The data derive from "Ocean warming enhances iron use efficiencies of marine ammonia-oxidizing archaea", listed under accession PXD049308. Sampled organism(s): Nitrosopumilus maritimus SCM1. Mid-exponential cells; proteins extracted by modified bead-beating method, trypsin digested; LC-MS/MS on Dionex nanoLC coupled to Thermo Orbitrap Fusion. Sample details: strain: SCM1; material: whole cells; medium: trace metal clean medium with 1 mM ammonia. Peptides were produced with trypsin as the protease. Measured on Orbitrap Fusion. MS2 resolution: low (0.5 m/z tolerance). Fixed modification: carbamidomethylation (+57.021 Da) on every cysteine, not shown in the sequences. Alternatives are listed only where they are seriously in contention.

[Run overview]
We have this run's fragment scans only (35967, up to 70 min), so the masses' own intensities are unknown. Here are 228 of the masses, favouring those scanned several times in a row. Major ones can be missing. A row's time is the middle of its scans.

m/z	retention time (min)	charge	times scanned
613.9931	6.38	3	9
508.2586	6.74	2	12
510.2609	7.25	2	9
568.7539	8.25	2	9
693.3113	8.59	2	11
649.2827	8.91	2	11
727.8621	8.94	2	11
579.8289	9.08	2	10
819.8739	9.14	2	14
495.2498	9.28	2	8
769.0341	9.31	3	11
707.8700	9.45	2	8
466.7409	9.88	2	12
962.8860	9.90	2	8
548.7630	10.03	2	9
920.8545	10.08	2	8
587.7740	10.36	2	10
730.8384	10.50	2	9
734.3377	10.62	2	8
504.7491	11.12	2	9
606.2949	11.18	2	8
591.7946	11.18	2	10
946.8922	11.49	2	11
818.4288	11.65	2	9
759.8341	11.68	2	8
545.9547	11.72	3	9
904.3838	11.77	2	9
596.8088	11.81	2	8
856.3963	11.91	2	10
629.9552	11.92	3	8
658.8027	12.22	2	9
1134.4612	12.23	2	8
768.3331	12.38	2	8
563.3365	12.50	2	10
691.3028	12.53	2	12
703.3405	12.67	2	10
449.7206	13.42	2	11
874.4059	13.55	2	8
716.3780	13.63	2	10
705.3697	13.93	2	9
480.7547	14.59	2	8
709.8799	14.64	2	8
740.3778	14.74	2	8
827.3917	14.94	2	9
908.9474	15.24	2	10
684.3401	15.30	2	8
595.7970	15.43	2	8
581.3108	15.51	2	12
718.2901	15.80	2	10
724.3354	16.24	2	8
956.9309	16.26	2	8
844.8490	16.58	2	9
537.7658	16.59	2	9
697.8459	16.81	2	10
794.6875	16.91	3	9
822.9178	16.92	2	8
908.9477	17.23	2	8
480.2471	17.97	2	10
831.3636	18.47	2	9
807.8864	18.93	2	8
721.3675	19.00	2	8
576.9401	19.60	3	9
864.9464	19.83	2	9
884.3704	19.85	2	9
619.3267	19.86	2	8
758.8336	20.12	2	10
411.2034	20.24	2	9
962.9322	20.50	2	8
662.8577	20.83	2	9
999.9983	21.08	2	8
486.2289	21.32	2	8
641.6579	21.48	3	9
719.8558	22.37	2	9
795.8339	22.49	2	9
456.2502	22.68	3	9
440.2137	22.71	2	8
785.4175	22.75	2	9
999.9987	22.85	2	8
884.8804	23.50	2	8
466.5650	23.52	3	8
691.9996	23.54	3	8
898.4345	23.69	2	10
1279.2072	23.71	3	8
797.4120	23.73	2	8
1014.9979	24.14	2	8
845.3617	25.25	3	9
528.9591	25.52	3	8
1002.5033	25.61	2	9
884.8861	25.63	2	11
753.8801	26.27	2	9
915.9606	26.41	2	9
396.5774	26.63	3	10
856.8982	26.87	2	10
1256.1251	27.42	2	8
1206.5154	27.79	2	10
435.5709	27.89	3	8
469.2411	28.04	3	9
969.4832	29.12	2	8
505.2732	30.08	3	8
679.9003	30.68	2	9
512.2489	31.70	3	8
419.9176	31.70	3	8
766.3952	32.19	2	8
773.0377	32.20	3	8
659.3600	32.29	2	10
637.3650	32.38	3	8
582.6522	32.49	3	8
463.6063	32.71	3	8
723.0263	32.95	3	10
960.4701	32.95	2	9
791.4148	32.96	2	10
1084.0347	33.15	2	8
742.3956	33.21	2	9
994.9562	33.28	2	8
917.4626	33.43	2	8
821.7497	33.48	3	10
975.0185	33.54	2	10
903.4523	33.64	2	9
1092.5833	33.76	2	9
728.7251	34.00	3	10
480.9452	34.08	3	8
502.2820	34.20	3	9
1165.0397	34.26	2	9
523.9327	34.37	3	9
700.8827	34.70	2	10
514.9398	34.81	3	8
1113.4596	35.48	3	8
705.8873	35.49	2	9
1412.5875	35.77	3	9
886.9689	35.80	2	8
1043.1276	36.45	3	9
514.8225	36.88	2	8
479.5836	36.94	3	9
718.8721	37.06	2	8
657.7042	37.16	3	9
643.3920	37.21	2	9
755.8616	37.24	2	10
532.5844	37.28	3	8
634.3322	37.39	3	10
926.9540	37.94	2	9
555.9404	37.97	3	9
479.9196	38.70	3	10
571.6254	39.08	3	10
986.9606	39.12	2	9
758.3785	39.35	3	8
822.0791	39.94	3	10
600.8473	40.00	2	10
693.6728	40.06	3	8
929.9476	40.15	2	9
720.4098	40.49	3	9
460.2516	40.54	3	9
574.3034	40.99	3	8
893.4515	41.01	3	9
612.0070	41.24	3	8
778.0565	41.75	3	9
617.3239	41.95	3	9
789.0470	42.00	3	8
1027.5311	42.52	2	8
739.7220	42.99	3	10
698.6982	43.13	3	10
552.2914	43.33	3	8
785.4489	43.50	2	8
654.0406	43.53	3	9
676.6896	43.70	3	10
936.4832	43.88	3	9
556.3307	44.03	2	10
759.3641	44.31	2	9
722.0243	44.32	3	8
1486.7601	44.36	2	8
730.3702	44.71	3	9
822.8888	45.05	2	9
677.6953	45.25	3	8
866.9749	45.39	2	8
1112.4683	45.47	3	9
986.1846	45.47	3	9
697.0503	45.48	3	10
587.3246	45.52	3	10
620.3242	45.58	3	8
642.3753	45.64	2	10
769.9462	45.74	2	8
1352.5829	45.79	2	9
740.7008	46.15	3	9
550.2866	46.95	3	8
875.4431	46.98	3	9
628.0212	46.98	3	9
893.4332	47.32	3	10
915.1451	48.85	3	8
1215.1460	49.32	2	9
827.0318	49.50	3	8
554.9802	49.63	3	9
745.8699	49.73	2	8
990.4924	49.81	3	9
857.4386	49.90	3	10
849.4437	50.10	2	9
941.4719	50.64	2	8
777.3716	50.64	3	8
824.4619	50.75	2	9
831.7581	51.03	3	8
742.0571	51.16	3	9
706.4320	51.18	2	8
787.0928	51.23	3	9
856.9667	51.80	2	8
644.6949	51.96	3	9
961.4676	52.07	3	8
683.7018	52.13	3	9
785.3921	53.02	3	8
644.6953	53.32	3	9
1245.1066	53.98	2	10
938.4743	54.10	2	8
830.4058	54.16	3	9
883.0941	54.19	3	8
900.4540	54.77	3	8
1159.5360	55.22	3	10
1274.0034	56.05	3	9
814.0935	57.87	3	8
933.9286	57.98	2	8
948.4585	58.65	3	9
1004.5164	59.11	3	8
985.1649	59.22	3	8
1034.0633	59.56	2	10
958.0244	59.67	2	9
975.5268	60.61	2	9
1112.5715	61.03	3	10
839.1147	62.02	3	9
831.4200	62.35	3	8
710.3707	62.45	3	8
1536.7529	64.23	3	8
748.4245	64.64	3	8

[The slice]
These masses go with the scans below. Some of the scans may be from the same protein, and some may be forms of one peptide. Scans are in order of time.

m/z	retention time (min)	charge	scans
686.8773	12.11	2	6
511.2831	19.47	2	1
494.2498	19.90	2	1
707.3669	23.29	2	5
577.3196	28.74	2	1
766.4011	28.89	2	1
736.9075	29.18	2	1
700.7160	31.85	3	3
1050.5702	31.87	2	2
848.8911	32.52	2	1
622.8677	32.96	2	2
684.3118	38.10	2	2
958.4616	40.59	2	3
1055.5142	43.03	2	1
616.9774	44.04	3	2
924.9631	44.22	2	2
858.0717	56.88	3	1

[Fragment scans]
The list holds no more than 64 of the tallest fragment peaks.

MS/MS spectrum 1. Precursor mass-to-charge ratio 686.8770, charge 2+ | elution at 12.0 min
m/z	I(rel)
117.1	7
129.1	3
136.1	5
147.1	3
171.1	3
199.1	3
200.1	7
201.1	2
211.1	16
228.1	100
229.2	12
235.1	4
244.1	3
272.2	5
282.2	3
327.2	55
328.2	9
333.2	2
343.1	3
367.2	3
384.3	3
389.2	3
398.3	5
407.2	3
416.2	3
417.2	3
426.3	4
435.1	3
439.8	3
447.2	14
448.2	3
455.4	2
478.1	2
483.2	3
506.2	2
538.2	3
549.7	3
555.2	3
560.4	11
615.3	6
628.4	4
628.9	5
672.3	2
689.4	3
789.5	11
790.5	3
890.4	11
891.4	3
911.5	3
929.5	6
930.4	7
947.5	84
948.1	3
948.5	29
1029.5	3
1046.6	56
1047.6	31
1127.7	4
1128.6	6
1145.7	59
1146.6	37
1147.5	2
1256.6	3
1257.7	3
Explained peaks:
147.1	y1 +K
333.2	y3 +GE
447.2	y4 +N
560.4	y5 +I
789.5	y7 +TQ
890.4	y8 +T
947.5	y9 +G
1046.6	y10 +V
1145.7	y11 +V
228.1	b2 +VQ
327.2	b3 +V
426.3	b4 +V
483.2	b5 +G
129.1	y1-H2O
929.5	y9-H2O
930.4	y9-NH3
1029.5	y10-NH3
1127.7	y11-H2O
1128.6	y11-NH3
211.1	b2-NH3
200.1	a2
398.3	a4
455.4	a5
448.2	y4 isotope
790.5	y7 isotope
891.4	y8 isotope
1047.6	y10 isotope
1146.6	y11 isotope
Assignment: VQVVGTTQINGEK [0.99]
Protein: Lysine 2,3-aminomutase related protein (Nmar_1772, A9A3W8)

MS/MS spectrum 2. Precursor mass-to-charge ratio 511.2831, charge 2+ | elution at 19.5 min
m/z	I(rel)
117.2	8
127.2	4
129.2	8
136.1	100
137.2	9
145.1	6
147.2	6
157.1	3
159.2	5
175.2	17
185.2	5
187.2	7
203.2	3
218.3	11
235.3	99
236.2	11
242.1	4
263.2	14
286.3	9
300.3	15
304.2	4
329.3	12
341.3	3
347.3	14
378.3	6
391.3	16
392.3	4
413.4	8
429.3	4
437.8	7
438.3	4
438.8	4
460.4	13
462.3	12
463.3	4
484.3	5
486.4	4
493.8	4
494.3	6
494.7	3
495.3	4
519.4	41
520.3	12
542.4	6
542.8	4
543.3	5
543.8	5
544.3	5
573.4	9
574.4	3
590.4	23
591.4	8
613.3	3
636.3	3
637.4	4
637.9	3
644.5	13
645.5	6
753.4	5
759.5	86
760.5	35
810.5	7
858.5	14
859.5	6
Explained peaks:
147.2	y1 +K
218.3	y2 +A
347.3	y3 +E
460.4	y4 +I
573.4	y5 +L
644.5	y6 +A
759.5	y7 +D
858.5	y8 +V
263.2	b2 +YV
378.3	b3 +D
129.2	y1-H2O
329.3	y3-H2O
544.3	b5-H2O
235.3	a2
574.4	y5 isotope
645.5	y6 isotope
760.5	y7 isotope
859.5	y8 isotope
Assignment: YVDALIEAK [0.99]
Protein: Lysine 2,3-aminomutase related protein (Nmar_1772, A9A3W8)

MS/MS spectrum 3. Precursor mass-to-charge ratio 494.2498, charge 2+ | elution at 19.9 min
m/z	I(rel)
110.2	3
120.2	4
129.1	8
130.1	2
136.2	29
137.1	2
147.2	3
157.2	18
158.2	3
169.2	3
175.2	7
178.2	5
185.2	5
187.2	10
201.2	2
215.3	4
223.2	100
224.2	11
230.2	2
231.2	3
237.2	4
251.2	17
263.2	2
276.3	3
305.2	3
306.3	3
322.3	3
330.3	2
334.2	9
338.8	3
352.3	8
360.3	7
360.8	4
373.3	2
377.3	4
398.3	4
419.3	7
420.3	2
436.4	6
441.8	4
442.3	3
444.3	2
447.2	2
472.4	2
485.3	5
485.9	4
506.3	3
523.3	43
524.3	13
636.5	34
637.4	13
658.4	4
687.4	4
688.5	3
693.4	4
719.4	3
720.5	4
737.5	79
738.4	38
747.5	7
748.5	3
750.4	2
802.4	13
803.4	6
Explained peaks:
175.2	y1 +R
322.3	y2 +F
436.4	y3 +N
523.3	y4 +S
636.5	y5 +L
737.5	y6 +T
251.2	b2 +SY
352.3	b3 +T
157.2	y1-H2O
305.2	y2-NH3
419.3	y3-NH3
719.4	y6-H2O
720.5	y6-NH3
334.2	b3-H2O
447.2	b4-H2O
223.2	a2
120.2	Imm-F
136.2	Imm-Y
420.3	y3-NH3 isotope
524.3	y4 isotope
637.4	y5 isotope
738.4	y6 isotope
Assignment: SYTLSNFR [0.99]
Protein: Lysine 2,3-aminomutase related protein (Nmar_1772, A9A3W8)

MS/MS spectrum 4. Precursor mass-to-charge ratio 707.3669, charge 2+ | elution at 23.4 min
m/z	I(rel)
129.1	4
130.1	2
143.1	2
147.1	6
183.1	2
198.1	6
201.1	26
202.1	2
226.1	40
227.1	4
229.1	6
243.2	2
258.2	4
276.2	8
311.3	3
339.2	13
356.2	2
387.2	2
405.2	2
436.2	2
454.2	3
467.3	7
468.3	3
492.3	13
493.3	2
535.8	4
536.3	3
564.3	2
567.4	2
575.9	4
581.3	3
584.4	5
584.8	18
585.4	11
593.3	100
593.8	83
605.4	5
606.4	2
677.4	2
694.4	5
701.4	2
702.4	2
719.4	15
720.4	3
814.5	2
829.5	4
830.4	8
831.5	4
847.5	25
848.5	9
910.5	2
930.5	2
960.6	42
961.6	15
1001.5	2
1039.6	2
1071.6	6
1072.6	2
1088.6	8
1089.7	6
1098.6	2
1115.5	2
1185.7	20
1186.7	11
Explained peaks:
147.1	y1 +K
276.2	y2 +E
405.2	y3 +E
492.3	y4 +S
605.4	y5 +I
719.4	y6 +N
847.5	y7 +Q
960.6	y8 +I
1088.6	y9 +Q
1185.7	y10 +P
593.3	y10++
229.1	b2 +DL
454.2	b4 +PQ
567.4	b5 +I
129.1	y1-H2O
258.2	y2-H2O
387.2	y3-H2O
701.4	y6-H2O
829.5	y7-H2O
830.4	y7-NH3
1071.6	y9-NH3
436.2	b4-H2O
677.4	b6-H2O
201.1	a2
493.3	y4 isotope
606.4	y5 isotope
720.4	y6 isotope
831.5	y7-NH3 isotope
848.5	y7 isotope
961.6	y8 isotope
1072.6	y9-NH3 isotope
1089.7	y9 isotope
1186.7	y10 isotope
Assignment: DLPQIQNISEEK [0.99]
Protein: Lysine 2,3-aminomutase related protein (Nmar_1772, A9A3W8)

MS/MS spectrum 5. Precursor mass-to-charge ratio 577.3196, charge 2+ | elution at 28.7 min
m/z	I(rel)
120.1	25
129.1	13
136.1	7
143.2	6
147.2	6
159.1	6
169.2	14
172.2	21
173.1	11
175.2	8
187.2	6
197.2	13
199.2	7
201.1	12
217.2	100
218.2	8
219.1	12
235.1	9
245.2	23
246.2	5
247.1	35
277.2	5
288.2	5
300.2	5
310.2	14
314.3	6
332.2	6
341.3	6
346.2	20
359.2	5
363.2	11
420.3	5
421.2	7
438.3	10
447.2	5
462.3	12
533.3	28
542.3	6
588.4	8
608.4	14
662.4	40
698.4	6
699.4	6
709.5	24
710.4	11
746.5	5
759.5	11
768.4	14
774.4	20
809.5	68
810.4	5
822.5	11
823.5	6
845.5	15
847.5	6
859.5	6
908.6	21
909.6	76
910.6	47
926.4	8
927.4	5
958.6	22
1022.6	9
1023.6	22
Explained peaks:
147.2	y1 +K
310.2	y2 +Y
438.3	y3 +Q
608.4	y5 +GI
709.5	y6 +T
822.5	y7 +L
909.6	y8 +S
1022.6	y9 +I
245.2	b2 +MI
332.2	b3 +S
129.1	y1-H2O
420.3	y3-H2O
421.2	y3-NH3
533.3	y4-H2O
314.3	b3-H2O
698.4	b7-H2O
217.2	a2
136.1	Imm-Y
710.4	y6 isotope
823.5	y7 isotope
910.6	y8 isotope
Assignment: MISLTGIQYK [0.99]
Protein: NH(3)-dependent NAD(+) synthetase (nadE, A9A2F1)

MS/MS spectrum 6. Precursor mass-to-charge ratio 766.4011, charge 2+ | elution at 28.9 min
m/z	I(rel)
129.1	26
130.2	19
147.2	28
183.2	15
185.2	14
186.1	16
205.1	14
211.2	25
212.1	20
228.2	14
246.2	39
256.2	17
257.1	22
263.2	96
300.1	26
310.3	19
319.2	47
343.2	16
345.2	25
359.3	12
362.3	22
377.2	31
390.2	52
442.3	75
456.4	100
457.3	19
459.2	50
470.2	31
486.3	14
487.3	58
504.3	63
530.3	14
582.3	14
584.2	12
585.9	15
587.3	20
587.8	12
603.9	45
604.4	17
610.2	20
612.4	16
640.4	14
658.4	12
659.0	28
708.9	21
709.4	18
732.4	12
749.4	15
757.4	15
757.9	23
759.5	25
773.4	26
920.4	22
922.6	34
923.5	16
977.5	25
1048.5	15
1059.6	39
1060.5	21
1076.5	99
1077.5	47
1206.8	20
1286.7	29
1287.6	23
Explained peaks:
147.2	y1 +K
246.2	y2 +V
359.3	y3 +L
456.4	y4 +P
612.4	y6 +GV
759.5	y7 +F
922.6	y8 +Y
1059.6	y9 +H
658.4	y12++ +GAQ
708.9	y13++ +T
345.2	b4
610.2	b6 +QH
773.4	b7 +Y
920.4	b8 +F
977.5	b9 +G
1076.5	b10 +V
587.3	b11++ +P
1286.7	b12 +L
129.1	y1-H2O
228.2	y2-H2O
256.2	b3-H2O
582.3	a6
1048.5	a10
757.4	precursor-H2O++
457.3	y4 isotope
923.5	y8 isotope
1060.5	y9 isotope
1077.5	b10 isotope
1287.6	b12 isotope
Assignment: DTGAQHYFGVPLVK [0.99]
Protein: Lysine 2,3-aminomutase related protein (Nmar_1772, A9A3W8)

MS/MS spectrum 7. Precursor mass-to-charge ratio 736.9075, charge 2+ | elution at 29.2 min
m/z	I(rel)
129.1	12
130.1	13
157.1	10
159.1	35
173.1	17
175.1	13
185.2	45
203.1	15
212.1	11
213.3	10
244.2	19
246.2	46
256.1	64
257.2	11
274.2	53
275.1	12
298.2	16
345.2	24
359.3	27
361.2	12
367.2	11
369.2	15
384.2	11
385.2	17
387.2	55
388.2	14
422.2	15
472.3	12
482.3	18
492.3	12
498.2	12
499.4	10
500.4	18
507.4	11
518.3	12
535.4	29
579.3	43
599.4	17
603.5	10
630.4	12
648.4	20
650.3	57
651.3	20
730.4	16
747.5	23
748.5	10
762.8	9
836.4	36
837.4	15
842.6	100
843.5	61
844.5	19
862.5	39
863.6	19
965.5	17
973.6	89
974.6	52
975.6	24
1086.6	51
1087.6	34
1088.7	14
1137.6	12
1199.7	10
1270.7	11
Explained peaks:
244.2	y2 +PK
345.2	y3 +T
630.4	y6 +TAI
842.6	y8 +PD
973.6	y9 +M
1086.6	y10 +I
1199.7	y11 +L
1270.7	y12 +A
203.1	b2 +TT
274.2	b3 +A
387.2	b4 +L
500.4	b5 +I
129.1	y1-H2O
130.1	y1-NH3
185.2	b2-H2O
256.1	b3-H2O
369.2	b4-H2O
482.3	b5-H2O
175.1	a2
246.2	a3
359.3	a4
472.3	a5
603.5	a6
388.2	b4 isotope
974.6	y9 isotope
1087.6	y10 isotope
Assignment: TTALIMPDTAITPK [0.99]
Protein: NH(3)-dependent NAD(+) synthetase (nadE, A9A2F1)

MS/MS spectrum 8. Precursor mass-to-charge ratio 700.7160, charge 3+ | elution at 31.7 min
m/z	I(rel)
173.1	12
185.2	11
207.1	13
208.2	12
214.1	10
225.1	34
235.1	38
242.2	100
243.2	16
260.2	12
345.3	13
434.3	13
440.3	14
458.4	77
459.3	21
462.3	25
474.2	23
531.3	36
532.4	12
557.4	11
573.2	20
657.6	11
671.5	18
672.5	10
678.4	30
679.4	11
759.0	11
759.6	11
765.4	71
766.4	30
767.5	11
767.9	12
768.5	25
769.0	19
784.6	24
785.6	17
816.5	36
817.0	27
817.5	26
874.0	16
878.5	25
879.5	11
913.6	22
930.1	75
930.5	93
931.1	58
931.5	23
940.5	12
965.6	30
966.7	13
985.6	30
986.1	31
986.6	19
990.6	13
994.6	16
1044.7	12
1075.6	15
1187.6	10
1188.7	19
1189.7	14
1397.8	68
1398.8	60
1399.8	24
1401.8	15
Explained peaks:
260.2	y2 +LK
458.4	y4 +PT
557.4	y5 +V
671.5	y6 +N
784.6	y7 +L
913.6	y8 +E
1044.7	y9 +M
1397.8	y13
767.9	y14++ +H
816.5	y15++ +P
930.1	y17++ +LN
242.2	b2 +LQ
1187.6	b11
440.3	y4-H2O
759.0	y14-H2O++
225.1	b2-NH3
214.1	a2
459.3	y4 isotope
672.5	y6 isotope
1398.8	y13 isotope
Assignment: LQLNPHPAGQMELNVPTLK [0.99]
Protein: Lysine 2,3-aminomutase related protein (Nmar_1772, A9A3W8)

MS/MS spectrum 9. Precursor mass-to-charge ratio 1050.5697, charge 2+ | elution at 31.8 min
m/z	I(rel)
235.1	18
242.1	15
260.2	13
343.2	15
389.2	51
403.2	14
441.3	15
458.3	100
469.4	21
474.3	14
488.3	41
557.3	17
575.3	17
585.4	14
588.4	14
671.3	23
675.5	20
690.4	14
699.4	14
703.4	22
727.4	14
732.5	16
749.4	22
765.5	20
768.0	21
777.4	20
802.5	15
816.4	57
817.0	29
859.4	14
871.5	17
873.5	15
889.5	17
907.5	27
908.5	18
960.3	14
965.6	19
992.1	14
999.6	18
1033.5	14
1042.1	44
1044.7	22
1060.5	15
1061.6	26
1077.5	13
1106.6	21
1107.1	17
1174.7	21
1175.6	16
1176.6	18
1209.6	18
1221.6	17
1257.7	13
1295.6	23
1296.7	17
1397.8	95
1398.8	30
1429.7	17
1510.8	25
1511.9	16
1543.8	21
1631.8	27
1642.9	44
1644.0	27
Same neutral mass as scan 8, in a different charge state and at about the same time. Shared peaks include scan 8's b2, y2, y4, y5, y9, y13, y14++ and y15++.
Explained peaks:
260.2	y2 +LK
458.3	y4 +PT
557.3	y5 +V
1044.7	y9
1397.8	y13
699.4	y13++
768.0	y14++ +H
1631.8	y15 +P
816.4	y15++
873.5	y16++ +N
242.1	b2 +LQ
469.4	b4 +LN
703.4	b6 +PH
871.5	b8 +PA
1429.7	b13
1543.8	b14 +N
1642.9	b15 +V
343.2	y3-H2O
675.5	a6
441.3	a4 or y4-NH3
1398.8	y13 isotope
1644.0	b15 isotope
Assignment: LQLNPHPAGQMELNVPTLK [0.99]
Protein: Lysine 2,3-aminomutase related protein (Nmar_1772, A9A3W8)

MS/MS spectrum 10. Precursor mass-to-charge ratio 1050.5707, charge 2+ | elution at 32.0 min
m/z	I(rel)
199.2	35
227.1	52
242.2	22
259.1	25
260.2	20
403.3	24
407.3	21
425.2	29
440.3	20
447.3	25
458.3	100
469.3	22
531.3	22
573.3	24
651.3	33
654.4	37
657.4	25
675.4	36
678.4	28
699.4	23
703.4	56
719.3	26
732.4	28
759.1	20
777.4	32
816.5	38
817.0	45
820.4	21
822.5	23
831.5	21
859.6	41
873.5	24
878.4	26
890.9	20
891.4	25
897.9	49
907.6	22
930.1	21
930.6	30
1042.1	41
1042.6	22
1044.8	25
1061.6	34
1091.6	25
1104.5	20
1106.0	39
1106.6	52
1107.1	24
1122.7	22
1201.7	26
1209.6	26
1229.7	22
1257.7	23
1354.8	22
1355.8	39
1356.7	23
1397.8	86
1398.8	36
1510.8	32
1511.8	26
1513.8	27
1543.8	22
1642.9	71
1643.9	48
The same neutral mass as scan 8, in a different charge state and at about the same time. Recurring here: that scan's b2, y4, y9, y13, y15++ and y17++.
Explained peaks:
458.3	y4
1044.8	y9
1229.7	y11 +GQ
651.3	y12++ +A
1397.8	y13 +P
699.4	y13++
816.5	y15++ +PH
873.5	y16++ +N
930.1	y17++ +L
242.2	b2 +LQ
469.3	b4 +LN
703.4	b6 +PH
1543.8	b14
1642.9	b15 +V
440.3	y4-H2O
759.1	y14-H2O++
675.4	a6
1398.8	y13 isotope
1643.9	b15 isotope
Assignment: LQLNPHPAGQMELNVPTLK [0.99]
Protein: Lysine 2,3-aminomutase related protein (Nmar_1772, A9A3W8)

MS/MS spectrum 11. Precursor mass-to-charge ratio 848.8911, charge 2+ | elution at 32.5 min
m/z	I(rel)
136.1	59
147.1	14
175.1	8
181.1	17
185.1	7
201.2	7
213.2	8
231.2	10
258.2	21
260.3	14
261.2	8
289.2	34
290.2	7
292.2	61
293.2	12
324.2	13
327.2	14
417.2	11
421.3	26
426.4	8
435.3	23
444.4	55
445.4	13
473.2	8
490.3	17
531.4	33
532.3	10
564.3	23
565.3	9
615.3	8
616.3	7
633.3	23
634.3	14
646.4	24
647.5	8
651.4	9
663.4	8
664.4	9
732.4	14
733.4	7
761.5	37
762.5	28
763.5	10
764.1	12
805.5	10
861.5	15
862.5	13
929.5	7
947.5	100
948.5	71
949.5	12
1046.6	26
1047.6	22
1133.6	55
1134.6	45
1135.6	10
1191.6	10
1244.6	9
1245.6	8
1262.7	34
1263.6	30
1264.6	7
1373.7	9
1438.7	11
Explained peaks:
147.1	y1 +K
260.3	y2 +L
444.4	y4 +PS
531.4	y5 +S
646.4	y6 +D
761.5	y7 +D
947.5	y8 +W
1046.6	y9 +V
1133.6	y10 +S
1262.7	y11 +E
435.3	b3 +(+42.01)-TYQ
564.3	b4 +E
651.4	b5 +S
426.4	y4-H2O
929.5	y8-H2O
1244.6	y11-H2O
1373.7	y12-NH3
289.2	b2-H2O
417.2	b3-H2O
633.3	b5-H2O
732.4	b6-H2O
136.1	Imm-Y
445.4	y4 isotope
532.3	y5 isotope
565.3	b4 isotope
647.5	y6 isotope
948.5	y8 isotope
1047.6	y9 isotope
1134.6	y10 isotope
1263.6	y11 isotope
Assignment: (+42.01)-TYQESVWDDSPSLK [0.99]
Protein: Lysine 2,3-aminomutase related protein (Nmar_1772, A9A3W8)

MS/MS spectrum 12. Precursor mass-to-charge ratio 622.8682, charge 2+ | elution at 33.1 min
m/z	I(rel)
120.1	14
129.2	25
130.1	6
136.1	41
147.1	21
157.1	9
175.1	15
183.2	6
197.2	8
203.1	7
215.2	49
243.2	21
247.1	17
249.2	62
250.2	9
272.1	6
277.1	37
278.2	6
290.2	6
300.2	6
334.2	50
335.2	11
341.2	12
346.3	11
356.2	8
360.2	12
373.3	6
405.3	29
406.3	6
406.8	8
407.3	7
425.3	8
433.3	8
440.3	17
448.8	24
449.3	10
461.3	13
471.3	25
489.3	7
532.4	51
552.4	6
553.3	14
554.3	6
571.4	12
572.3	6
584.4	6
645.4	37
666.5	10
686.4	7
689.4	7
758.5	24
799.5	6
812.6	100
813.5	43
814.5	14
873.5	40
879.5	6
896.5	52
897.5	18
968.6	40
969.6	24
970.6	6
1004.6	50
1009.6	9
Explained peaks:
147.1	y1 +K
373.3	y3 +IL
812.6	y7
406.8	y7++
968.6	y9 +GV
277.1	b2 +YL
334.2	b3 +G
433.3	b4 +V
129.2	y1-H2O
243.2	y2-NH3
356.2	y3-NH3
249.2	a2
405.3	a4
813.5	y7 isotope
969.6	y9 isotope
Assignment: YLGVPENVILK [0.99]
Protein: NH(3)-dependent NAD(+) synthetase (nadE, A9A2F1)

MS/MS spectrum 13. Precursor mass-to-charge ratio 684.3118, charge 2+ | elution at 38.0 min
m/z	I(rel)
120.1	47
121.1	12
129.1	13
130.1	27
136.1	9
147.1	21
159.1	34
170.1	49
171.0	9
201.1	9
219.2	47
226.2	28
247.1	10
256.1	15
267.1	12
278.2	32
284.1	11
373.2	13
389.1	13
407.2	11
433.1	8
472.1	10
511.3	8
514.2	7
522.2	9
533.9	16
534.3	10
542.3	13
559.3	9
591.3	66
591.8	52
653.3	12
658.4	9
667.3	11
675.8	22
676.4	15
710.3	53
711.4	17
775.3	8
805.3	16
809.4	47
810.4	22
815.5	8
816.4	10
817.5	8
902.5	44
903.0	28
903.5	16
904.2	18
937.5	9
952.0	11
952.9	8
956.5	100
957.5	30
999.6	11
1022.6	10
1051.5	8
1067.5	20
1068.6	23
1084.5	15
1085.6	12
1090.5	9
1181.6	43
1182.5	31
Explained peaks:
147.1	y1 +K
278.2	y2 +M
407.2	y3 +E
522.2	y4 +D
653.3	y5 +M
710.3	y6 +G
809.4	y7 +V
956.5	y8 +F
1084.5	y9 +Q
1181.6	y10 +P
591.3	y10++
284.1	b2 +WP
559.3	b4 +QF
658.4	b5 +V
1090.5	b9
129.1	y1-H2O
130.1	y1-NH3
1067.5	y9-NH3
542.3	b4-NH3
256.1	a2
120.1	Imm-F
711.4	y6 isotope
810.4	y7 isotope
957.5	y8 isotope
1085.6	y9 isotope
1182.5	y10 isotope
Assignment: WPQFVGMDEMK [0.99]
Protein: Lysine 2,3-aminomutase related protein (Nmar_1772, A9A3W8)

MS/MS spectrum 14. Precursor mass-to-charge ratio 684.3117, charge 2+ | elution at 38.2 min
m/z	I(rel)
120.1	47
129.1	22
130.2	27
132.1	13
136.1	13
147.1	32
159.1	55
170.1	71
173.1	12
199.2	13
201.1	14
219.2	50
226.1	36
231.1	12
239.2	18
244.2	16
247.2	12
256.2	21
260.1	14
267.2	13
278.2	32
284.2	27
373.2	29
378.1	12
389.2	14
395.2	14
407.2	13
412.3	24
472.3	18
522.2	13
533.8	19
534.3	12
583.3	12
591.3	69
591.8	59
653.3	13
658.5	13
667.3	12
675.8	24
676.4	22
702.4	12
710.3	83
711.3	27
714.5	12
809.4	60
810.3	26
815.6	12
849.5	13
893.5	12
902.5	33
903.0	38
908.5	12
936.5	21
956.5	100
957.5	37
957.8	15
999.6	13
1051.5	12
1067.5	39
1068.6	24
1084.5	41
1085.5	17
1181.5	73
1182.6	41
The same precursor as scan 13 and at about the same time. Shared peaks include scan 13's y4, y5, y6, y7, y8, y9, y10 and y10++.
Explained peaks:
147.1	y1 +K
278.2	y2 +M
407.2	y3 +E
522.2	y4 +D
653.3	y5 +M
710.3	y6 +G
809.4	y7 +V
956.5	y8 +F
1084.5	y9 +Q
1181.5	y10 +P
591.3	y10++
284.2	b2 +WP
412.3	b3 +Q
658.5	b5 +FV
129.1	y1-H2O
130.2	y1-NH3
260.1	y2-H2O
389.2	y3-H2O
395.2	b3-NH3
256.2	a2
120.1	Imm-F
711.3	y6 isotope
810.3	y7 isotope
957.5	y8 isotope
1085.5	y9 isotope
1182.6	y10 isotope
Assignment: WPQFVGMDEMK [0.99]
Protein: Lysine 2,3-aminomutase related protein (Nmar_1772, A9A3W8)

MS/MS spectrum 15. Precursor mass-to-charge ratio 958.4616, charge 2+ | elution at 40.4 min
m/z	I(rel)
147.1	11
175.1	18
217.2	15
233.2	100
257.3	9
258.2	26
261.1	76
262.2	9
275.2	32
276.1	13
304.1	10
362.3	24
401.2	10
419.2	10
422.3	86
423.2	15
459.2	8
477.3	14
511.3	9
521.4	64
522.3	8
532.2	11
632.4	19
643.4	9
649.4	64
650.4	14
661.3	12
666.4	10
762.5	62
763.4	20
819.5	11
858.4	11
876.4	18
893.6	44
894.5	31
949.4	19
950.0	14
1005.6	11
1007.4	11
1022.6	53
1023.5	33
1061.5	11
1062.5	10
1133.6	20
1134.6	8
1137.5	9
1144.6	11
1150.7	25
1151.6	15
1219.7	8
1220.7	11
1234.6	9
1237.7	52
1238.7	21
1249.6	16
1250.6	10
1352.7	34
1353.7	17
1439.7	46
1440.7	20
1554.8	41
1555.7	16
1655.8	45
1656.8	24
Explained peaks:
147.1	y1 +K
275.2	y2 +Q
422.3	y3 +F
521.4	y4 +V
649.4	y5 +Q
762.5	y6 +L
893.6	y7 +M
1022.6	y8 +E
1150.7	y9 +Q
1237.7	y10 +S
1352.7	y11 +D
1439.7	y12 +S
1554.8	y13 +D
1655.8	y14 +T
261.1	b2 +FL
362.3	b3 +T
477.3	b4 +D
257.3	y2-H2O
258.2	y2-NH3
632.4	y5-NH3
1133.6	y9-NH3
1219.7	y10-H2O
1220.7	y10-NH3
819.5	y14-H2O++
459.2	b4-H2O
661.3	b6-H2O
1137.5	b10-NH3
1249.6	b11-H2O
233.2	a2
1005.6	y8-NH3 or b9-H2O
949.4	precursor-H2O++
423.2	y3 isotope
522.3	y4 isotope
650.4	y5 isotope
763.4	y6 isotope
1134.6	y9-NH3 isotope
1151.6	y9 isotope
1238.7	y10 isotope
1353.7	y11 isotope
1440.7	y12 isotope
1555.7	y13 isotope
1656.8	y14 isotope
Assignment: FLTDSDSQEMLQVFQK [0.99]
Protein: Lysine 2,3-aminomutase related protein (Nmar_1772, A9A3W8)

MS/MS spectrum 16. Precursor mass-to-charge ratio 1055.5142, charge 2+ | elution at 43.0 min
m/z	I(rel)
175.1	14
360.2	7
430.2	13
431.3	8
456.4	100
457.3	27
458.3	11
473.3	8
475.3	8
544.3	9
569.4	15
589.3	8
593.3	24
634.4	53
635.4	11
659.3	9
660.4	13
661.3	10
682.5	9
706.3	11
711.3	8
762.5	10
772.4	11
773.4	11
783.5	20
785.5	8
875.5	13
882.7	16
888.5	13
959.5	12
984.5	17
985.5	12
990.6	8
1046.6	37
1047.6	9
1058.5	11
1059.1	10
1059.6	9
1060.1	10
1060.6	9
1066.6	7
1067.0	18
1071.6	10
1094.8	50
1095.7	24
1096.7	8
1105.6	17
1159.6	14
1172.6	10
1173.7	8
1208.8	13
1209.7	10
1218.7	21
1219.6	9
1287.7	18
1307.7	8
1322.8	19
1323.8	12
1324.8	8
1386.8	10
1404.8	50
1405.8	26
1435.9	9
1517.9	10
Explained peaks:
634.4	y6
762.5	y7 +K
875.5	y8 +L
990.6	y9 +D
1105.6	y10 +D
1218.7	y11 +L
1404.8	y12 +W
1517.9	y13 +I
593.3	b5
706.3	b6 +I
1386.8	y12-H2O
1046.6	precursor-H2O++
635.4	y6 isotope
1219.6	y11 isotope
1405.8	y12 isotope
Assignment: YDENAIWLDDLKPAFGDK [0.90]
Protein: Lysine 2,3-aminomutase related protein (Nmar_1772, A9A3W8)

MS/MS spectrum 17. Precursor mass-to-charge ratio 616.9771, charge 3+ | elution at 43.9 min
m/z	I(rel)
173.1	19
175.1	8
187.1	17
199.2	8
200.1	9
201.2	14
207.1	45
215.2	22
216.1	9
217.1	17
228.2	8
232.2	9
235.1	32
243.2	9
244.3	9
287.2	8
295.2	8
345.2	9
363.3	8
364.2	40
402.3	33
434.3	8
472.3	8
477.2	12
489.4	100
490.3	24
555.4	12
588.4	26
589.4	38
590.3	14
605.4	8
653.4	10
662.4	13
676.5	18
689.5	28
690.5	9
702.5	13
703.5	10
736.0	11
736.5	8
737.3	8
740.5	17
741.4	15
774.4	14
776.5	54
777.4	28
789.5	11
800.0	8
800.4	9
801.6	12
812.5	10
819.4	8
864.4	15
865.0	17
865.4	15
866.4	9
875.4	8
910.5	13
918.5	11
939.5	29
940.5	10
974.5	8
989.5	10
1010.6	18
Explained peaks:
175.1	y1 +R
232.2	y2 +G
345.2	y3 +L
173.1	y3++
402.3	y4 +G
489.4	y5 +S
588.4	y6 +V
689.5	y7 +T
776.5	y8 +S
939.5	y9 +Y
1010.6	y10 +A
235.1	b2 +AY
364.2	b3 +E
477.2	b4 +I
910.5	b8
215.2	y2-NH3
217.1	b2-H2O
800.4	b15-H2O++
207.1	a2
490.3	y5 isotope
690.5	y7 isotope
777.4	y8 isotope
940.5	y9 isotope
Assignment: AYEIFSQAYSTVSGLGR [0.99]
Protein: Lysine 2,3-aminomutase related protein (Nmar_1772, A9A3W8)

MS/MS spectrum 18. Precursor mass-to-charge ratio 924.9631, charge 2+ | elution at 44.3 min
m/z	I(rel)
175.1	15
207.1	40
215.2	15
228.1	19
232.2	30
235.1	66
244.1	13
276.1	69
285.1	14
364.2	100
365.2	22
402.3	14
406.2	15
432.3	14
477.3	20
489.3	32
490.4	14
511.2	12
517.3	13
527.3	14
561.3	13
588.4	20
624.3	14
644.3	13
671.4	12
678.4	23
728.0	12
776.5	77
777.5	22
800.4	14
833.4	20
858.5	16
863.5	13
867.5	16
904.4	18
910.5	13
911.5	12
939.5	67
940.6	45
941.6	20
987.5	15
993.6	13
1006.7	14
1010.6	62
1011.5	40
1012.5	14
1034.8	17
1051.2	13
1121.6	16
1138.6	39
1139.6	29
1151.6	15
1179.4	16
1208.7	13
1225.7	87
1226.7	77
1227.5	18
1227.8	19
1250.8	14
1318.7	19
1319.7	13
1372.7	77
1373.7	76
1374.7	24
The same neutral mass as scan 17, at another charge and at about the same time. Shared peaks include that scan's y1, y2, y4, y5, y6, y8, y9 and y10.
Explained peaks:
175.1	y1 +R
232.2	y2 +G
402.3	y4 +GL
489.3	y5 +S
588.4	y6 +V
776.5	y8 +ST
939.5	y9 +Y
1010.6	y10 +A
1138.6	y11 +Q
1225.7	y12 +S
1372.7	y13 +F
235.1	b2 +AY
364.2	b3 +E
477.3	b4 +I
624.3	b5 +F
910.5	b8 +SQA
215.2	y2-NH3
671.4	y7-H2O
1121.6	y11-NH3
207.1	a2
365.2	b3 isotope
490.4	y5 isotope
777.5	y8 isotope
940.6	y9 isotope
1011.5	y10 isotope
1139.6	y11 isotope
1226.7	y12 isotope
1373.7	y13 isotope
Assignment: AYEIFSQAYSTVSGLGR [0.99]
Protein: Lysine 2,3-aminomutase related protein (Nmar_1772, A9A3W8)

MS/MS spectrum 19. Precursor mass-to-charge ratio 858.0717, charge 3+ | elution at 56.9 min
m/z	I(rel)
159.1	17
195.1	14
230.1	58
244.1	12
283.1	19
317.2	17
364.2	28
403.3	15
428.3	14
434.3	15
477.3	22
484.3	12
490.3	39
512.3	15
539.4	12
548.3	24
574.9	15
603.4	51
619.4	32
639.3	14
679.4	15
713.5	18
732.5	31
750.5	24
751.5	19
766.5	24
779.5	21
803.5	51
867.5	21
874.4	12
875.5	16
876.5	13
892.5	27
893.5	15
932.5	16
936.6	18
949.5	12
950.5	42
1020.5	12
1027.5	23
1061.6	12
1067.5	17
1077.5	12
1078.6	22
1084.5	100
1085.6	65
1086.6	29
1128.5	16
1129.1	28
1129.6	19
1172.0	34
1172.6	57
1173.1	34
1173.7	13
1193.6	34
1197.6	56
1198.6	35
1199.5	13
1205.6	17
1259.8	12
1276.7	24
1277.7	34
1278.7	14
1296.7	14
Explained peaks:
434.3	y3 +WTK
283.1	y4++ +M
679.4	y5 +N
750.5	y6 +A
936.6	y7 +W
1067.5	y8 +M
1128.5	y19++
1172.0	y20++ +S
230.1	b2 +TQ
317.2	b3 +S
548.3	y4-NH3
159.1	Imm-W
Assignment: TQSPLLAHINDDAEMWANMWTK [0.90]
Protein: Lysine 2,3-aminomutase related protein (Nmar_1772, A9A3W8)

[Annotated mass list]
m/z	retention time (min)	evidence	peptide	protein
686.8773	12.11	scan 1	VQVVGTTQINGEK	Lysine 2,3-aminomutase related protein (A9A3W8)
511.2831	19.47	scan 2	YVDALIEAK	Lysine 2,3-aminomutase related protein (A9A3W8)
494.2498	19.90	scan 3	SYTLSNFR	Lysine 2,3-aminomutase related protein (A9A3W8)
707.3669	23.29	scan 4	DLPQIQNISEEK	Lysine 2,3-aminomutase related protein (A9A3W8)
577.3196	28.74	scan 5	MISLTGIQYK	nadE
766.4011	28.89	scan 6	DTGAQHYFGVPLVK	Lysine 2,3-aminomutase related protein (A9A3W8)
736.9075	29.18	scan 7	TTALIMPDTAITPK	nadE
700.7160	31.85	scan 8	LQLNPHPAGQMELNVPTLK	Lysine 2,3-aminomutase related protein (A9A3W8)
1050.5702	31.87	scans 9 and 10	LQLNPHPAGQMELNVPTLK	Lysine 2,3-aminomutase related protein (A9A3W8)
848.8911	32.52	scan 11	(+42.01)-TYQESVWDDSPSLK	Lysine 2,3-aminomutase related protein (A9A3W8)
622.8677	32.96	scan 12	YLGVPENVILK	nadE
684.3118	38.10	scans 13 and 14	WPQFVGMDEMK	Lysine 2,3-aminomutase related protein (A9A3W8)
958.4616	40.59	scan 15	FLTDSDSQEMLQVFQK	Lysine 2,3-aminomutase related protein (A9A3W8)
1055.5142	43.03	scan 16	YDENAIWLDDLKPAFGDK	Lysine 2,3-aminomutase related protein (A9A3W8)
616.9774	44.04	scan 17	AYEIFSQAYSTVSGLGR	Lysine 2,3-aminomutase related protein (A9A3W8)
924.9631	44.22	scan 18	AYEIFSQAYSTVSGLGR	Lysine 2,3-aminomutase related protein (A9A3W8)
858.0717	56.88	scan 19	TQSPLLAHINDDAEMWANMWTK	Lysine 2,3-aminomutase related protein (A9A3W8)

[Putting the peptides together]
- Scans 1, 2, 3, 4, 6, 8, 9, 10, 11, 13, 14, 15, 16, 17, 18 and 19: 12 peptides of Lysine 2,3-aminomutase related protein (Nmar_1772, A9A3W8). These scans cover residues 2-35, 110-128, 164-174, 214-222, 243-258, 299-320, 336-366, 380-392 and 415-432 of its 448 residues.
- Scans 5, 7 and 12: 3 peptides of NH(3)-dependent NAD(+) synthetase (nadE, A9A2F1). These scans cover residues 34-47, 56-65 and 151-161 of its 237 residues.